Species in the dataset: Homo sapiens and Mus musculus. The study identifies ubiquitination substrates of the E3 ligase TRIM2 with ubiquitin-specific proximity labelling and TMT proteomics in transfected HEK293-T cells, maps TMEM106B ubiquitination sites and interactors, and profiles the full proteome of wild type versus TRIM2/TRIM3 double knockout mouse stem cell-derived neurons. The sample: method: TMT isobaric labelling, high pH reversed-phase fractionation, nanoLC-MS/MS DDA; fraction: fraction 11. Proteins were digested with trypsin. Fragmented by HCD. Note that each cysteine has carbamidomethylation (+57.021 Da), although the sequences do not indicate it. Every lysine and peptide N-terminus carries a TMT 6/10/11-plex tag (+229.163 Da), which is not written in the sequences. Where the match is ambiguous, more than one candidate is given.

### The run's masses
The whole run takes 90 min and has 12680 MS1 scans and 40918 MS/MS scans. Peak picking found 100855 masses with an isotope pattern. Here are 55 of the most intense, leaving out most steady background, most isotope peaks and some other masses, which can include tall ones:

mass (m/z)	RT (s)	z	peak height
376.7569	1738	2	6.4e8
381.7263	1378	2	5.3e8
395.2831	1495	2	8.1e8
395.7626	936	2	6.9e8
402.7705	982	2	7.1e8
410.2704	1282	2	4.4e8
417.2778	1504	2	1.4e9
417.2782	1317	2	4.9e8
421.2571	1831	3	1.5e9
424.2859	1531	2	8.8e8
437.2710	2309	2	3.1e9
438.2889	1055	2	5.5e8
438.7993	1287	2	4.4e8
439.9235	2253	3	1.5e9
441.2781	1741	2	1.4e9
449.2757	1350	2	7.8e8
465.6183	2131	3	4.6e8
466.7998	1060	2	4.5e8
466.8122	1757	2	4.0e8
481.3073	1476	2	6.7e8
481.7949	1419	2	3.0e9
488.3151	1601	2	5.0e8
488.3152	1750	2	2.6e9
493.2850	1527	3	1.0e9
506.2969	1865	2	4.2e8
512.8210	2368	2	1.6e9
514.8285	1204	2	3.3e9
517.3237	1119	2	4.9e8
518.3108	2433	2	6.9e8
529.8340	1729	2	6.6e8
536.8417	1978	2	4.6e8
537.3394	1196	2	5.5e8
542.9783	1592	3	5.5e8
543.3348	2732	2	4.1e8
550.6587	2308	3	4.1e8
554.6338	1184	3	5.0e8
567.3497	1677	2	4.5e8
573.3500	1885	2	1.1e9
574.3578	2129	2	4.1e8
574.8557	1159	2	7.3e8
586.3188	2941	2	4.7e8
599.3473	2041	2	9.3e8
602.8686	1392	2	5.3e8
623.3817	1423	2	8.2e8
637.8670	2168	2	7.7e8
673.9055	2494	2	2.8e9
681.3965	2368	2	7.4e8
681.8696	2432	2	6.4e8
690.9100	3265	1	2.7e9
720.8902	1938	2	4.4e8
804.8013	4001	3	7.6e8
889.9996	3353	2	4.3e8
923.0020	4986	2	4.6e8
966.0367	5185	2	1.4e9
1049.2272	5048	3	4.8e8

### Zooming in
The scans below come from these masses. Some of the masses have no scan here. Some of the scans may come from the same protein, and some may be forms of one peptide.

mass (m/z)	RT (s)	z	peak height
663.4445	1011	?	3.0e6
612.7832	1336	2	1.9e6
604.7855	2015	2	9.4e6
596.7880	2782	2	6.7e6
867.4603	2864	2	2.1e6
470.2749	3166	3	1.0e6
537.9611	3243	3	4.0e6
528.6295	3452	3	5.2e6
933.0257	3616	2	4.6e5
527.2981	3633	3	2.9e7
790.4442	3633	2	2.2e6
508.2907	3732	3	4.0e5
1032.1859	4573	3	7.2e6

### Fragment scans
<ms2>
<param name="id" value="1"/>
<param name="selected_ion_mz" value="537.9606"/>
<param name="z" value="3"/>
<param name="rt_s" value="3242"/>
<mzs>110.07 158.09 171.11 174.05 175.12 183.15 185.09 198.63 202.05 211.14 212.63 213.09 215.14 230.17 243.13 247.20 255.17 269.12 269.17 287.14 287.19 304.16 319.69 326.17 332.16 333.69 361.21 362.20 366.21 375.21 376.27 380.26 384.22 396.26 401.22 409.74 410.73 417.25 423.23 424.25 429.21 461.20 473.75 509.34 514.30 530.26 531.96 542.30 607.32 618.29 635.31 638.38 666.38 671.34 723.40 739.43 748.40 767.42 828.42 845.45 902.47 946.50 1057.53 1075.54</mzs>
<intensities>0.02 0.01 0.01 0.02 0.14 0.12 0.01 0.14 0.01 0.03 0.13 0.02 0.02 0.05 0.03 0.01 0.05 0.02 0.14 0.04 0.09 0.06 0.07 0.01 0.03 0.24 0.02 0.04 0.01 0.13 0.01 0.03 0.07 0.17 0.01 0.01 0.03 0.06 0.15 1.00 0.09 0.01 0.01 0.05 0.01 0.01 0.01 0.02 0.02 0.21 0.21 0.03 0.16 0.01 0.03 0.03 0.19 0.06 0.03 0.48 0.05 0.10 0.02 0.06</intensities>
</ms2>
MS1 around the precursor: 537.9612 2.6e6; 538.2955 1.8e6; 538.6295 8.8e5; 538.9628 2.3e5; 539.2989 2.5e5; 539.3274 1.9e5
Likeliest peptide: GHLETPIW(+31.99)IER
Reliability: probable, 90%
Source protein: Neutral alpha-glucosidase AB (Ganab, Q8BHN3)
Labelled peaks: 175.12 [y1 +R], 304.16 [y2 +E], 417.25 [y3 +I], 635.31 [y4 +W(+31.99)], 748.40 [y5 +I], 845.45 [y6 +P], 423.23 [y6 2+], 946.50 [y7 +T], 473.75 [y7 2+], 1075.54 [y8 +E], 287.19 [b1 +G], 424.25 [b2 +H], 212.63 [b2 2+], 269.17 [b3 2+ +L], 666.38 [b4 +E], 333.69 [b4 2+], 767.42 [b5 +T], 384.22 [b5 2+], 158.09 [y1-NH3], 287.14 [y2-NH3], 618.29 [y4-NH3], 828.42 [y6-NH3], 1057.53 [y8-H2O], 375.21 [b5-H2O 2+], 396.26 [a2], 509.34 [a3], 638.38 [a4], 739.43 [a5], 531.96 [precursor-H2O 3+], 183.15 [PI-CO internal], 211.14 [PI internal], 215.14 [LE-CO internal], 243.13 [LE internal], 332.16 [IW(+31.99) internal], 429.21 [PIW(+31.99) internal], 461.20 [W(+31.99)IE internal], 530.26 [TPIW(+31.99) internal], 542.30 [PIW(+31.99)I internal], 671.34 [PIW(+31.99)IE internal], 110.07 [imm(H)], 230.17 [intact tag]

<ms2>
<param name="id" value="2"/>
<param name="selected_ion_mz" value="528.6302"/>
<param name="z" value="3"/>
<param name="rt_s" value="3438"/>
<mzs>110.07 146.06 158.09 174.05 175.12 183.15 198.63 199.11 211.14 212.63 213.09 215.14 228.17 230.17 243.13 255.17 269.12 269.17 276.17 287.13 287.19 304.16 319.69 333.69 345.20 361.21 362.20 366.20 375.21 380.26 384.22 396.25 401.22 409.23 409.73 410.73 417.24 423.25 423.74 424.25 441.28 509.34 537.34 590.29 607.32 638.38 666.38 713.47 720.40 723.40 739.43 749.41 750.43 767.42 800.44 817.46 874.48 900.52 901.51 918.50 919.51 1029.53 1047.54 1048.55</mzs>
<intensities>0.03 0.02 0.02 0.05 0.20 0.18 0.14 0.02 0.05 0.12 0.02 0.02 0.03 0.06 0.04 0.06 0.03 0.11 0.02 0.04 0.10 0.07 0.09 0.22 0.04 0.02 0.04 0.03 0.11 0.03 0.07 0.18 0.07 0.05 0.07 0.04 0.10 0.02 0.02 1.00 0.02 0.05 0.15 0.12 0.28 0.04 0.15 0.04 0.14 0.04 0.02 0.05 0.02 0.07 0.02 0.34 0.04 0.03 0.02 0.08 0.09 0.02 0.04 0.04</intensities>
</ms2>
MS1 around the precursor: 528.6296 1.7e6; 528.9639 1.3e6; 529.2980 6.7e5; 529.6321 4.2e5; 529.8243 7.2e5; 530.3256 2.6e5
Against scan 1, this peptide measures about 27.99 Da lighter. The peaks in common include that scan's b3 2+, b4, b4 2+, b5, b5 2+, y1, y2 and y3. Shifted by that mass, divided by the ion's charge: that scan's y4 to 607.32, y5 to 720.40, y6 to 817.46, y6 2+ to 409.23, y7 to 918.50.
Likeliest peptide: GHLETPIW(+3.99)IER
Reliability: probable, 90%
Source protein: Neutral alpha-glucosidase AB (Ganab, Q8BHN3)
Labelled peaks: 175.12 [y1 +R], 304.16 [y2 +E], 417.24 [y3 +I], 607.32 [y4 +W(+3.99)], 720.40 [y5 +I], 817.46 [y6 +P], 409.23 [y6 2+], 918.50 [y7 +T], 1047.54 [y8 +E], 287.19 [b1 +G], 424.25 [b2 +H], 212.63 [b2 2+], 537.34 [b3 +L], 269.17 [b3 2+], 666.38 [b4 +E], 333.69 [b4 2+], 767.42 [b5 +T], 384.22 [b5 2+], 158.09 [y1-NH3], 287.13 [y2-NH3], 590.29 [y4-NH3], 1029.53 [y8-H2O], 749.41 [b5-H2O], 375.21 [b5-H2O 2+], 423.74 [b6-H2O 2+], 396.25 [a2], 509.34 [a3], 638.38 [a4], 739.43 [a5], 183.15 [PI-CO internal], 199.11 [TP internal], 211.14 [PI internal], 215.14 [LE-CO internal], 243.13 [LE internal], 401.22 [PIW(+3.99) internal], 110.07 [imm(H)], 230.17 [intact tag], 919.51 [y7 isotope], 1048.55 [y8 isotope]

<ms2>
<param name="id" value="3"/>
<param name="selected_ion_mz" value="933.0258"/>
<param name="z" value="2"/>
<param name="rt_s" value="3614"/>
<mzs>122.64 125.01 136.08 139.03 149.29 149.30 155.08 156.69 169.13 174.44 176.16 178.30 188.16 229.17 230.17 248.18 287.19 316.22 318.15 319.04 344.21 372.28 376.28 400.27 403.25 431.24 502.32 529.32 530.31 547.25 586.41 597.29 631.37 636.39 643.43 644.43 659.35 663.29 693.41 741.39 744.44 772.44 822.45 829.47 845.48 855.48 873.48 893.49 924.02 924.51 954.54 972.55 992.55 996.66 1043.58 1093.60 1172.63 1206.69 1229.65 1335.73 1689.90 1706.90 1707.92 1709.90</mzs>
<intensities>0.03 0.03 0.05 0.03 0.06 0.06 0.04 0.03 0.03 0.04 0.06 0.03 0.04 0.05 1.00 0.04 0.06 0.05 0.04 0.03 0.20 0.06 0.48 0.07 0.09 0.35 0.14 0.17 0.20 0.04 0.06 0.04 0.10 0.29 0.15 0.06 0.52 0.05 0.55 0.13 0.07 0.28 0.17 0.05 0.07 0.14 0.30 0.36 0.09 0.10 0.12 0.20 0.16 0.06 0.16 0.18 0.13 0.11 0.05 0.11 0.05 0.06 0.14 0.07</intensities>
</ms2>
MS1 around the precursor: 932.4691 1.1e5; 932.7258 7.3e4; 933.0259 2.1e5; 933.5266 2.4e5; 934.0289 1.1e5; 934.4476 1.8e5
Likeliest peptide: NSVELTVAEGPYK
Reliability: secure, 99%
Source protein: Neutral alpha-glucosidase AB (Ganab, Q8BHN3)
Labelled peaks: 376.28 [y1 +K], 636.39 [y3 +PY], 693.41 [y4 +G], 822.45 [y5 +E], 893.49 [y6 +A], 992.55 [y7 +V], 1093.60 [y8 +T], 1206.69 [y9 +L], 1335.73 [y10 +E], 344.21 [b1 +N], 431.24 [b2 +S], 530.31 [b3 +V], 659.35 [b4 +E], 772.44 [b5 +L], 873.48 [b6 +T], 972.55 [b7 +V], 1043.58 [b8 +A], 1172.63 [b9 +E], 1229.65 [b10 +G], 855.48 [b6-H2O], 954.54 [b7-H2O], 316.22 [a1], 403.25 [a2], 502.32 [a3], 744.44 [a5], 924.02 [precursor-H2O 2+], 924.51 [precursor-NH3 2+], 155.08 [GP internal], 318.15 [GPY internal], 136.08 [imm(Y)], 230.17 [intact tag]

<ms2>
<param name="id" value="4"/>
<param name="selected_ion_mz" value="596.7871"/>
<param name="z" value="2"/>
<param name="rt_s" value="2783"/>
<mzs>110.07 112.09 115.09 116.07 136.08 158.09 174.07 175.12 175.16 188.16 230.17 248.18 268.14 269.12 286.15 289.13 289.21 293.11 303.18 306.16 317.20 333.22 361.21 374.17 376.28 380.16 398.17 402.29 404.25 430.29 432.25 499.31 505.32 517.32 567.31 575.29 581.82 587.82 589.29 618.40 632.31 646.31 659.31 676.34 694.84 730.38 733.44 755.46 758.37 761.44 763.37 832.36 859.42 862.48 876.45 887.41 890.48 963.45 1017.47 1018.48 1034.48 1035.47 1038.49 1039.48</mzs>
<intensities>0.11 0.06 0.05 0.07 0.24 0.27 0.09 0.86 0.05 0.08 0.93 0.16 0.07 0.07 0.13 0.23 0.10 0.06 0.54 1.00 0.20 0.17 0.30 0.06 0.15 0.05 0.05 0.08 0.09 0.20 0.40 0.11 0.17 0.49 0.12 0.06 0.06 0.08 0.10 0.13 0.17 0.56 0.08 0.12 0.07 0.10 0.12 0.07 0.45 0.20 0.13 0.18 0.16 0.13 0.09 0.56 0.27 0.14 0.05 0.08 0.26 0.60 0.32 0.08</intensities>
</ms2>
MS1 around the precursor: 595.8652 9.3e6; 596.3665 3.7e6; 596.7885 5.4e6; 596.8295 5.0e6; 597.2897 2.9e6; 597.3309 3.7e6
Likeliest peptide: MAYYEMR
Reliability: probable, 95%
Source protein: N-acylneuraminate cytidylyltransferase (Cmas, Q99KK2)
Labelled peaks: 175.12 [y1 +R], 306.16 [y2 +M], 832.36 [y6], 361.21 [b1 +M], 432.25 [b2 +A], 758.37 [b4 +YY], 887.41 [b5 +E], 158.09 [y1-NH3], 289.13 [y2-NH3], 333.22 [a1], 404.25 [a2], 567.31 [a3], 730.38 [a4], 859.42 [a5], 398.17 [AYY internal], 112.09 [imm(R-NH3)], 136.08 [imm(Y)], 230.17 [intact tag]

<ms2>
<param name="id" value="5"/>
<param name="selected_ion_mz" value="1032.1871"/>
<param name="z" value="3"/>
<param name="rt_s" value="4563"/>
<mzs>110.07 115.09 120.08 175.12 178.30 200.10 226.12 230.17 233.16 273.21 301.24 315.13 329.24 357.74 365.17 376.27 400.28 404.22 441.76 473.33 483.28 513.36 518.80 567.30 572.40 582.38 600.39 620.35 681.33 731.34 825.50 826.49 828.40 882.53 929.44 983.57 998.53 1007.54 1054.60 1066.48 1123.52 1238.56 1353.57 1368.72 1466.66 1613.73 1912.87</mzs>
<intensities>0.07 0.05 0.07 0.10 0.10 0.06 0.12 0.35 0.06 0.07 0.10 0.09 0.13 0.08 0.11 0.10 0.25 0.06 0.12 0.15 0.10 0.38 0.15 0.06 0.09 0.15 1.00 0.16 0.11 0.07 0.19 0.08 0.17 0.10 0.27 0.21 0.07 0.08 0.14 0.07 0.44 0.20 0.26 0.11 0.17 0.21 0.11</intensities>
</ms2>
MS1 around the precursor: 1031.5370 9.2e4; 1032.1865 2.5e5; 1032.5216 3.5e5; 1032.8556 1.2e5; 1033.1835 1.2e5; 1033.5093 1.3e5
Likeliest peptide: VALSPQGTAQGELFLDDGHTFNYQTR
Reliability: secure, 99%
Source protein: Neutral alpha-glucosidase AB (Ganab, Q8BHN3)
Labelled peaks: 175.12 [y1 +R], 404.22 [y3 +QT], 681.33 [y5 +NY], 828.40 [y6 +F], 929.44 [y7 +T], 1123.52 [y9 +GH], 1238.56 [y10 +D], 1353.57 [y11 +D], 1466.66 [y12 +L], 1613.73 [y13 +F], 1912.87 [y16 +GEL], 329.24 [b1 +V], 400.28 [b2 +A], 513.36 [b3 +L], 600.39 [b4 +S], 825.50 [b6 +PQ], 882.53 [b7 +G], 983.57 [b8 +T], 1054.60 [b9 +A], 1368.72 [b12 +QGE], 582.38 [b4-H2O], 301.24 [a1], 572.40 [a4], 200.10 [AQ internal], 226.12 [PQ internal], 315.13 [QGE internal], 110.07 [imm(H)], 120.08 [imm(F)], 230.17 [intact tag]

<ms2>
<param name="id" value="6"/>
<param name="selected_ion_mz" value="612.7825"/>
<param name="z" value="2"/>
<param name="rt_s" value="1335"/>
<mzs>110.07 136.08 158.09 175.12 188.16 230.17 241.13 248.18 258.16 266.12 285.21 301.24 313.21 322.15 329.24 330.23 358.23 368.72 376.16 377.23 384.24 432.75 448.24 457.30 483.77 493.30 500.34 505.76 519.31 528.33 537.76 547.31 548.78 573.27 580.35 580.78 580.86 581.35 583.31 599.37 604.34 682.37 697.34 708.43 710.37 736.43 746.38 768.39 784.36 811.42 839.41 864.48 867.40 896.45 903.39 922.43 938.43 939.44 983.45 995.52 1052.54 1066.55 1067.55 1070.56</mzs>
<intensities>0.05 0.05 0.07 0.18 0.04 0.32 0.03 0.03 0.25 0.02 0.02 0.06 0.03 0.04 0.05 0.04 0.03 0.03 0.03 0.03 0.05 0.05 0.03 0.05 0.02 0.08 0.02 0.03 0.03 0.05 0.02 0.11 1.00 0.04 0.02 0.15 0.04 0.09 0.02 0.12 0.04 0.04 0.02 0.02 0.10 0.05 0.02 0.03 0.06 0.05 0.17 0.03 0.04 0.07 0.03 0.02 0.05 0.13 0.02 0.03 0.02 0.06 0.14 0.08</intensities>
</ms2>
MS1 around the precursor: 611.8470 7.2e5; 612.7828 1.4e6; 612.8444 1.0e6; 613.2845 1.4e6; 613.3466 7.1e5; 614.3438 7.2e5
Likeliest peptide: M(+15.99)AYYEM(+15.99)R
Reliability: probable, 90%
Source protein: N-acylneuraminate cytidylyltransferase (Cmas, Q99KK2)
Labelled peaks: 175.12 [y1 +R], 322.15 [y2 +M(+15.99)], 448.24 [b2 +M(+15.99)A], 903.39 [b5 +YYE], 158.09 [y1-NH3], 258.16 [y2-CH4SO], 784.36 [y6-CH4SO], 384.24 [b2-CH4SO], 547.31 [b3-CH4SO], 710.37 [b4-CH4SO], 839.41 [b5-CH4SO], 583.31 [a3], 580.78 [precursor-CH4SO 2+], 136.08 [imm(Y)], 230.17 [intact tag]

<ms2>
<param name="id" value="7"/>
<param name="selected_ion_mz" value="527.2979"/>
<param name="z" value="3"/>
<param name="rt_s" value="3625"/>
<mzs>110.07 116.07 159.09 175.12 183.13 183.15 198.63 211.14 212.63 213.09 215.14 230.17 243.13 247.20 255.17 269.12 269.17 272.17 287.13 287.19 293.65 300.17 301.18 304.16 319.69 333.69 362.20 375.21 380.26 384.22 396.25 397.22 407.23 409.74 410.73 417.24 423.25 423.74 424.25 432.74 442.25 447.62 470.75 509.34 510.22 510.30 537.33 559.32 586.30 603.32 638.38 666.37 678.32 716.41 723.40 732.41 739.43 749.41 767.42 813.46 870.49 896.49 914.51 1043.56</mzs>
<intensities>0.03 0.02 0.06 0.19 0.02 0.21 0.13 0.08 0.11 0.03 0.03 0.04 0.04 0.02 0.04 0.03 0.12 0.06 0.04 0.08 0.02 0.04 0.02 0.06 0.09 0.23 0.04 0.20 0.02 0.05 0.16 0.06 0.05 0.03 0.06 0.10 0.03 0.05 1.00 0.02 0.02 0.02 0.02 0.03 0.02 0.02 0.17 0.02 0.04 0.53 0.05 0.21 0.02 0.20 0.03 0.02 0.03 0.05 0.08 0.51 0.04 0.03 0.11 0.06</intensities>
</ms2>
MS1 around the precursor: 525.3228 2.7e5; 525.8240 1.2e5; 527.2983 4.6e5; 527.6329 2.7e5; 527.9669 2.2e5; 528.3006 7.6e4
Against scan 2, this peptide measures about 4.00 Da lighter. The peaks in common include that scan's b3 2+, b4, b4 2+, b5, b5 2+, y1, y2 and y3. Moved by the same mass, divided by the ion's charge: that scan's y4 to 603.32, y5 to 716.41, y6 to 813.46, y6 2+ to 407.23, y7 to 914.51.
Likeliest peptide: GHLETPIWIER
Reliability: secure, 99%
Source protein: Neutral alpha-glucosidase AB (Ganab, Q8BHN3)
Labelled peaks: 175.12 [y1 +R], 304.16 [y2 +E], 417.24 [y3 +I], 603.32 [y4 +W], 716.41 [y5 +I], 813.46 [y6 +P], 407.23 [y6 2+], 914.51 [y7 +T], 1043.56 [y8 +E], 287.19 [b1 +G], 424.25 [b2 +H], 212.63 [b2 2+], 537.33 [b3 +L], 269.17 [b3 2+], 666.37 [b4 +E], 333.69 [b4 2+], 767.42 [b5 +T], 384.22 [b5 2+], 432.74 [b6 2+ +P], 287.13 [y2-NH3], 586.30 [y4-NH3], 293.65 [y4-NH3 2+], 896.49 [y7-H2O], 749.41 [b5-H2O], 375.21 [b5-H2O 2+], 423.74 [b6-H2O 2+], 396.25 [a2], 509.34 [a3], 638.38 [a4], 739.43 [a5], 183.15 [PI-CO internal], 211.14 [PI internal], 215.14 [LE-CO internal], 243.13 [LE internal], 272.17 [IW-CO internal], 300.17 [IW internal], 397.22 [PIW internal], 510.30 [PIWI internal], 110.07 [imm(H)], 159.09 [imm(W)], 230.17 [intact tag]

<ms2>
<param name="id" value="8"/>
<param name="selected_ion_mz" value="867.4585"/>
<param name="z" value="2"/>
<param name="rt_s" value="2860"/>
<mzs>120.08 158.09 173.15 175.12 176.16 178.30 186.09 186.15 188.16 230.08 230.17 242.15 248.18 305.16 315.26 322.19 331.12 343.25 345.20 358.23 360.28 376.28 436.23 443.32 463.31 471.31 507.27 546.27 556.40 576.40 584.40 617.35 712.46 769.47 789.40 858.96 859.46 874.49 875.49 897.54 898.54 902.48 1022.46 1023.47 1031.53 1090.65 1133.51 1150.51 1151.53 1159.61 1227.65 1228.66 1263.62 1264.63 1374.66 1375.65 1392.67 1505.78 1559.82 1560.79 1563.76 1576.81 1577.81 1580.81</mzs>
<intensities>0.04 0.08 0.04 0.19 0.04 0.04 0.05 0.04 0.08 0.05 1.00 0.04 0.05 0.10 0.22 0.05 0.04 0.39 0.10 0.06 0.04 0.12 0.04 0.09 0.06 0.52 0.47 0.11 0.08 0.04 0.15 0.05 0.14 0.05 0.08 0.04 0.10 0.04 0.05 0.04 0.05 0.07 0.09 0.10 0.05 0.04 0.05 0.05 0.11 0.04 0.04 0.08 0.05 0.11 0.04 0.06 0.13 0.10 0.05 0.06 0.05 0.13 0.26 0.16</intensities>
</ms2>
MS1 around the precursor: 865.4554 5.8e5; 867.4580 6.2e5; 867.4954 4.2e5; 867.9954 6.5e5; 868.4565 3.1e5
Likeliest peptide: LQIQGQTNDANFR
Reliability: secure, 99%
Source protein: Kidney mitochondrial carrier protein 1 (Slc25a30, Q9CR58)
Labelled peaks: 175.12 [y1 +R], 322.19 [y2 +F], 436.23 [y3 +N], 507.27 [y4 +A], 1022.46 [y9], 1150.51 [y10 +Q], 1263.62 [y11 +I], 343.25 [b1 +L], 471.31 [b2 +Q], 584.40 [b3 +I], 712.46 [b4 +Q], 769.47 [b5 +G], 897.54 [b6 +Q], 1227.65 [b9 +TND], 1559.82 [b12 +ANF], 158.09 [y1-NH3], 305.16 [y2-NH3], 1133.51 [y10-NH3], 1374.66 [y12-NH3], 315.26 [a1], 443.32 [a2], 556.40 [a3], 858.96 [precursor-NH3 2+], 186.09 [QG internal], 230.08 [ND internal], 242.15 [QI internal], 331.12 [TND internal], 120.08 [imm(F)], 230.17 [intact tag], 1023.47 [y9 isotope]

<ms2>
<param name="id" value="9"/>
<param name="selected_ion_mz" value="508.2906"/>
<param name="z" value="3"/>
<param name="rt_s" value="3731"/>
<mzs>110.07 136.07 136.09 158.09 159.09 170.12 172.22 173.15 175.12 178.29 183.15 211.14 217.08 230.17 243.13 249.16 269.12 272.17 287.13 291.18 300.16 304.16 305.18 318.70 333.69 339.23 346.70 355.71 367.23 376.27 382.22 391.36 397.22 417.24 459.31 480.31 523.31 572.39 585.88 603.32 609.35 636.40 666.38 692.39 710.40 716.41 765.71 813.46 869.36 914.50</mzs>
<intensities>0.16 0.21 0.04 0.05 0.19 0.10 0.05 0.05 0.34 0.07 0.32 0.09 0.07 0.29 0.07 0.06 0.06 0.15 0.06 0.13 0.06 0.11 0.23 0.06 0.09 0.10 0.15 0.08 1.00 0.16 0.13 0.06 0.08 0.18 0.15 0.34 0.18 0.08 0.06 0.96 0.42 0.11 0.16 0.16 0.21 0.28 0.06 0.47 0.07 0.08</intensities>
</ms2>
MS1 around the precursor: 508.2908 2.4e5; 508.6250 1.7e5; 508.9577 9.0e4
Compared with scan 7, the neutral mass is about 57.02 Da lighter. Recurring here: scan 7's y1, y2, y3, y4, y5, y6 and y7. Moved by the same mass, divided by the ion's charge: that scan's b2 to 367.23 (b1 here), b3 to 480.31 (b2 here), b4 to 609.35 (b3 here), b4 2+ to 305.18 (b3 2+ here), b5 to 710.40 (b4 here).
Likeliest peptide: HLETPIWIER
Reliability: secure, 99%
Source protein: Neutral alpha-glucosidase AB (Ganab, Q8BHN3)
Labelled peaks: 175.12 [y1 +R], 304.16 [y2 +E], 417.24 [y3 +I], 603.32 [y4 +W], 716.41 [y5 +I], 813.46 [y6 +P], 914.50 [y7 +T], 367.23 [b1 +H], 480.31 [b2 +L], 609.35 [b3 +E], 305.18 [b3 2+], 710.40 [b4 +T], 355.71 [b4 2+], 158.09 [y1-NH3], 287.13 [y2-NH3], 692.39 [b4-H2O], 346.70 [b4-H2O 2+], 339.23 [a1], 183.15 [PI-CO internal], 211.14 [PI internal], 243.13 [LE internal], 397.22 [PIW internal], 110.07 [imm(H)], 159.09 [imm(W)], 230.17 [intact tag]

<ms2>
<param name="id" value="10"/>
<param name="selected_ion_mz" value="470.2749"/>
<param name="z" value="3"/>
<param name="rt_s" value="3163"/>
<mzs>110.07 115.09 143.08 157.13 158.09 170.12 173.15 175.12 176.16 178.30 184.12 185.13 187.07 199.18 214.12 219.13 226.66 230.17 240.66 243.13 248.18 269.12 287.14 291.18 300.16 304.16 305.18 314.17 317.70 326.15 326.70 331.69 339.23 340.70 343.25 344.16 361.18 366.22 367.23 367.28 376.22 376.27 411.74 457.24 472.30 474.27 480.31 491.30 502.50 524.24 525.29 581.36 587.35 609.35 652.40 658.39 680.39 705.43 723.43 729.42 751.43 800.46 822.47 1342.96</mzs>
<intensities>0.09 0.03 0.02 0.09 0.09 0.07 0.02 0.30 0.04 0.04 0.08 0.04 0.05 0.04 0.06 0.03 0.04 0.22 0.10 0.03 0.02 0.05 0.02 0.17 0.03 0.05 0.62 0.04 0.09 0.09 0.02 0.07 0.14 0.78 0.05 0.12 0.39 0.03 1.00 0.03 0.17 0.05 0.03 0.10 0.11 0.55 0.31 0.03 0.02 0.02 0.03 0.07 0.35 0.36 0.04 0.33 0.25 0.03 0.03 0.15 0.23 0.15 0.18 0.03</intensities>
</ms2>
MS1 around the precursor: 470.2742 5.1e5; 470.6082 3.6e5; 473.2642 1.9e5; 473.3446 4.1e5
Likeliest peptide: HLEAAALLGER
Reliability: secure, 99%
Source protein: tRNA (adenine(58)-N(1))-methyltransferase non-catalytic subunit TRM6 (Trmt6, Q8CE96)
Labelled peaks: 175.12 [y1 +R], 304.16 [y2 +E], 361.18 [y3 +G], 474.27 [y4 +L], 587.35 [y5 +L], 658.39 [y6 +A], 729.42 [y7 +A], 800.46 [y8 +A], 367.23 [b1 +H], 184.12 [b1 2+], 480.31 [b2 +L], 240.66 [b2 2+], 609.35 [b3 +E], 305.18 [b3 2+], 680.39 [b4 +A], 340.70 [b4 2+], 751.43 [b5 +A], 376.22 [b5 2+], 822.47 [b6 +A], 411.74 [b6 2+], 158.09 [y1-NH3], 287.14 [y2-NH3], 344.16 [y3-NH3], 457.24 [y4-NH3], 331.69 [b4-H2O 2+], 339.23 [a1], 581.36 [a3], 652.40 [a4], 723.43 [a5], 115.09 [AA-CO internal], 143.08 [AA internal], 157.13 [AL-CO internal], 185.13 [AL internal], 187.07 [GE internal], 214.12 [AAA internal], 243.13 [LE internal], 300.16 [LGE internal], 314.17 [LEA internal], 110.07 [imm(H)], 230.17 [intact tag]

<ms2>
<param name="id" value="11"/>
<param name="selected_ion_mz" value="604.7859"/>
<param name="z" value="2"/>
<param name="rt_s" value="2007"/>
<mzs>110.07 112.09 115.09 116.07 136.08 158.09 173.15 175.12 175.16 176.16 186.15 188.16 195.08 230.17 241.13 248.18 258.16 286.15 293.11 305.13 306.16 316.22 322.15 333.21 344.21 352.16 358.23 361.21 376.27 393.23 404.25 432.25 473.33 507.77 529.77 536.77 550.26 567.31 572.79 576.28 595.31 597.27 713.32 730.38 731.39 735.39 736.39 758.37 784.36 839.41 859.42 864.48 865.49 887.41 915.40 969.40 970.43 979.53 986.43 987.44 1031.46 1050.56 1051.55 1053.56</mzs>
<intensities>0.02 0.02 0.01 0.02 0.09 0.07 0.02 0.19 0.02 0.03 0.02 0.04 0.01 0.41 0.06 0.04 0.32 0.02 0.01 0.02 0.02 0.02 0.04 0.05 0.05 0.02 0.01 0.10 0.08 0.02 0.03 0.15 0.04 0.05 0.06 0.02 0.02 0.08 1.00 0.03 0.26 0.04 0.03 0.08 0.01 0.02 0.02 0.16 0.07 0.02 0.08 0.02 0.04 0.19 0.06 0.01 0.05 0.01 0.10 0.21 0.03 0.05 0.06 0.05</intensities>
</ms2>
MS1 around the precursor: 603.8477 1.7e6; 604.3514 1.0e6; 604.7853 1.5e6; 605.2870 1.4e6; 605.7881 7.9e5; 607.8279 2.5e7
Relative to scan 6, the neutral mass is about 15.99 Da lighter. The peaks in common include scan 6's y1 and y2. Moved by the same mass: scan 6's b2 to 432.25, b5 to 887.41.
Likeliest peptide: MAYYEM(+15.99)R
Reliability: secure, 98%
Source protein: N-acylneuraminate cytidylyltransferase (Cmas, Q99KK2)
Labelled peaks: 175.12 [y1 +R], 322.15 [y2 +M(+15.99)], 361.21 [b1 +M], 432.25 [b2 +A], 595.31 [b3 +Y], 758.37 [b4 +Y], 887.41 [b5 +E], 158.09 [y1-NH3], 258.16 [y2-CH4SO], 305.13 [y2-NH3], 550.26 [y4-CH4SO], 713.32 [y5-CH4SO], 784.36 [y6-CH4SO], 333.21 [a1], 404.25 [a2], 567.31 [a3], 730.38 [a4], 859.42 [a5], 572.79 [precursor-CH4SO 2+], 112.09 [imm(R-NH3)], 136.08 [imm(Y)], 230.17 [intact tag]

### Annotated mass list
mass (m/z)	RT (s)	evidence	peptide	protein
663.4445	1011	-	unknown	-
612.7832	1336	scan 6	M(+15.99)AYYEM(+15.99)R	Cmas
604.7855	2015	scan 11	MAYYEM(+15.99)R	Cmas
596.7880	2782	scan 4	MAYYEMR	Cmas
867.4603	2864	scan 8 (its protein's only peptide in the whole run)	LQIQGQTNDANFR	Slc25a30 (rests on one peptide)
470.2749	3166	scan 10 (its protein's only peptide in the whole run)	HLEAAALLGER	Trmt6 (rests on one peptide)
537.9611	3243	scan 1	GHLETPIW(+31.99)IER	Ganab
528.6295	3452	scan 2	GHLETPIW(+3.99)IER	Ganab
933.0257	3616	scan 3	NSVELTVAEGPYK	Ganab
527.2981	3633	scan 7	GHLETPIWIER	Ganab
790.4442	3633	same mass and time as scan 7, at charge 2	GHLETPIWIER	Ganab
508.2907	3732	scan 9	HLETPIWIER	Ganab
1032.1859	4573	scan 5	VALSPQGTAQGELFLDDGHTFNYQTR	Ganab

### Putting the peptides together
- Scans 1, 2, 3, 5, 7 and 9: 4 peptides of Neutral alpha-glucosidase AB (Ganab, Q8BHN3). These scans cover residues 136-148, 832-857 and 881-891 of its 944 residues.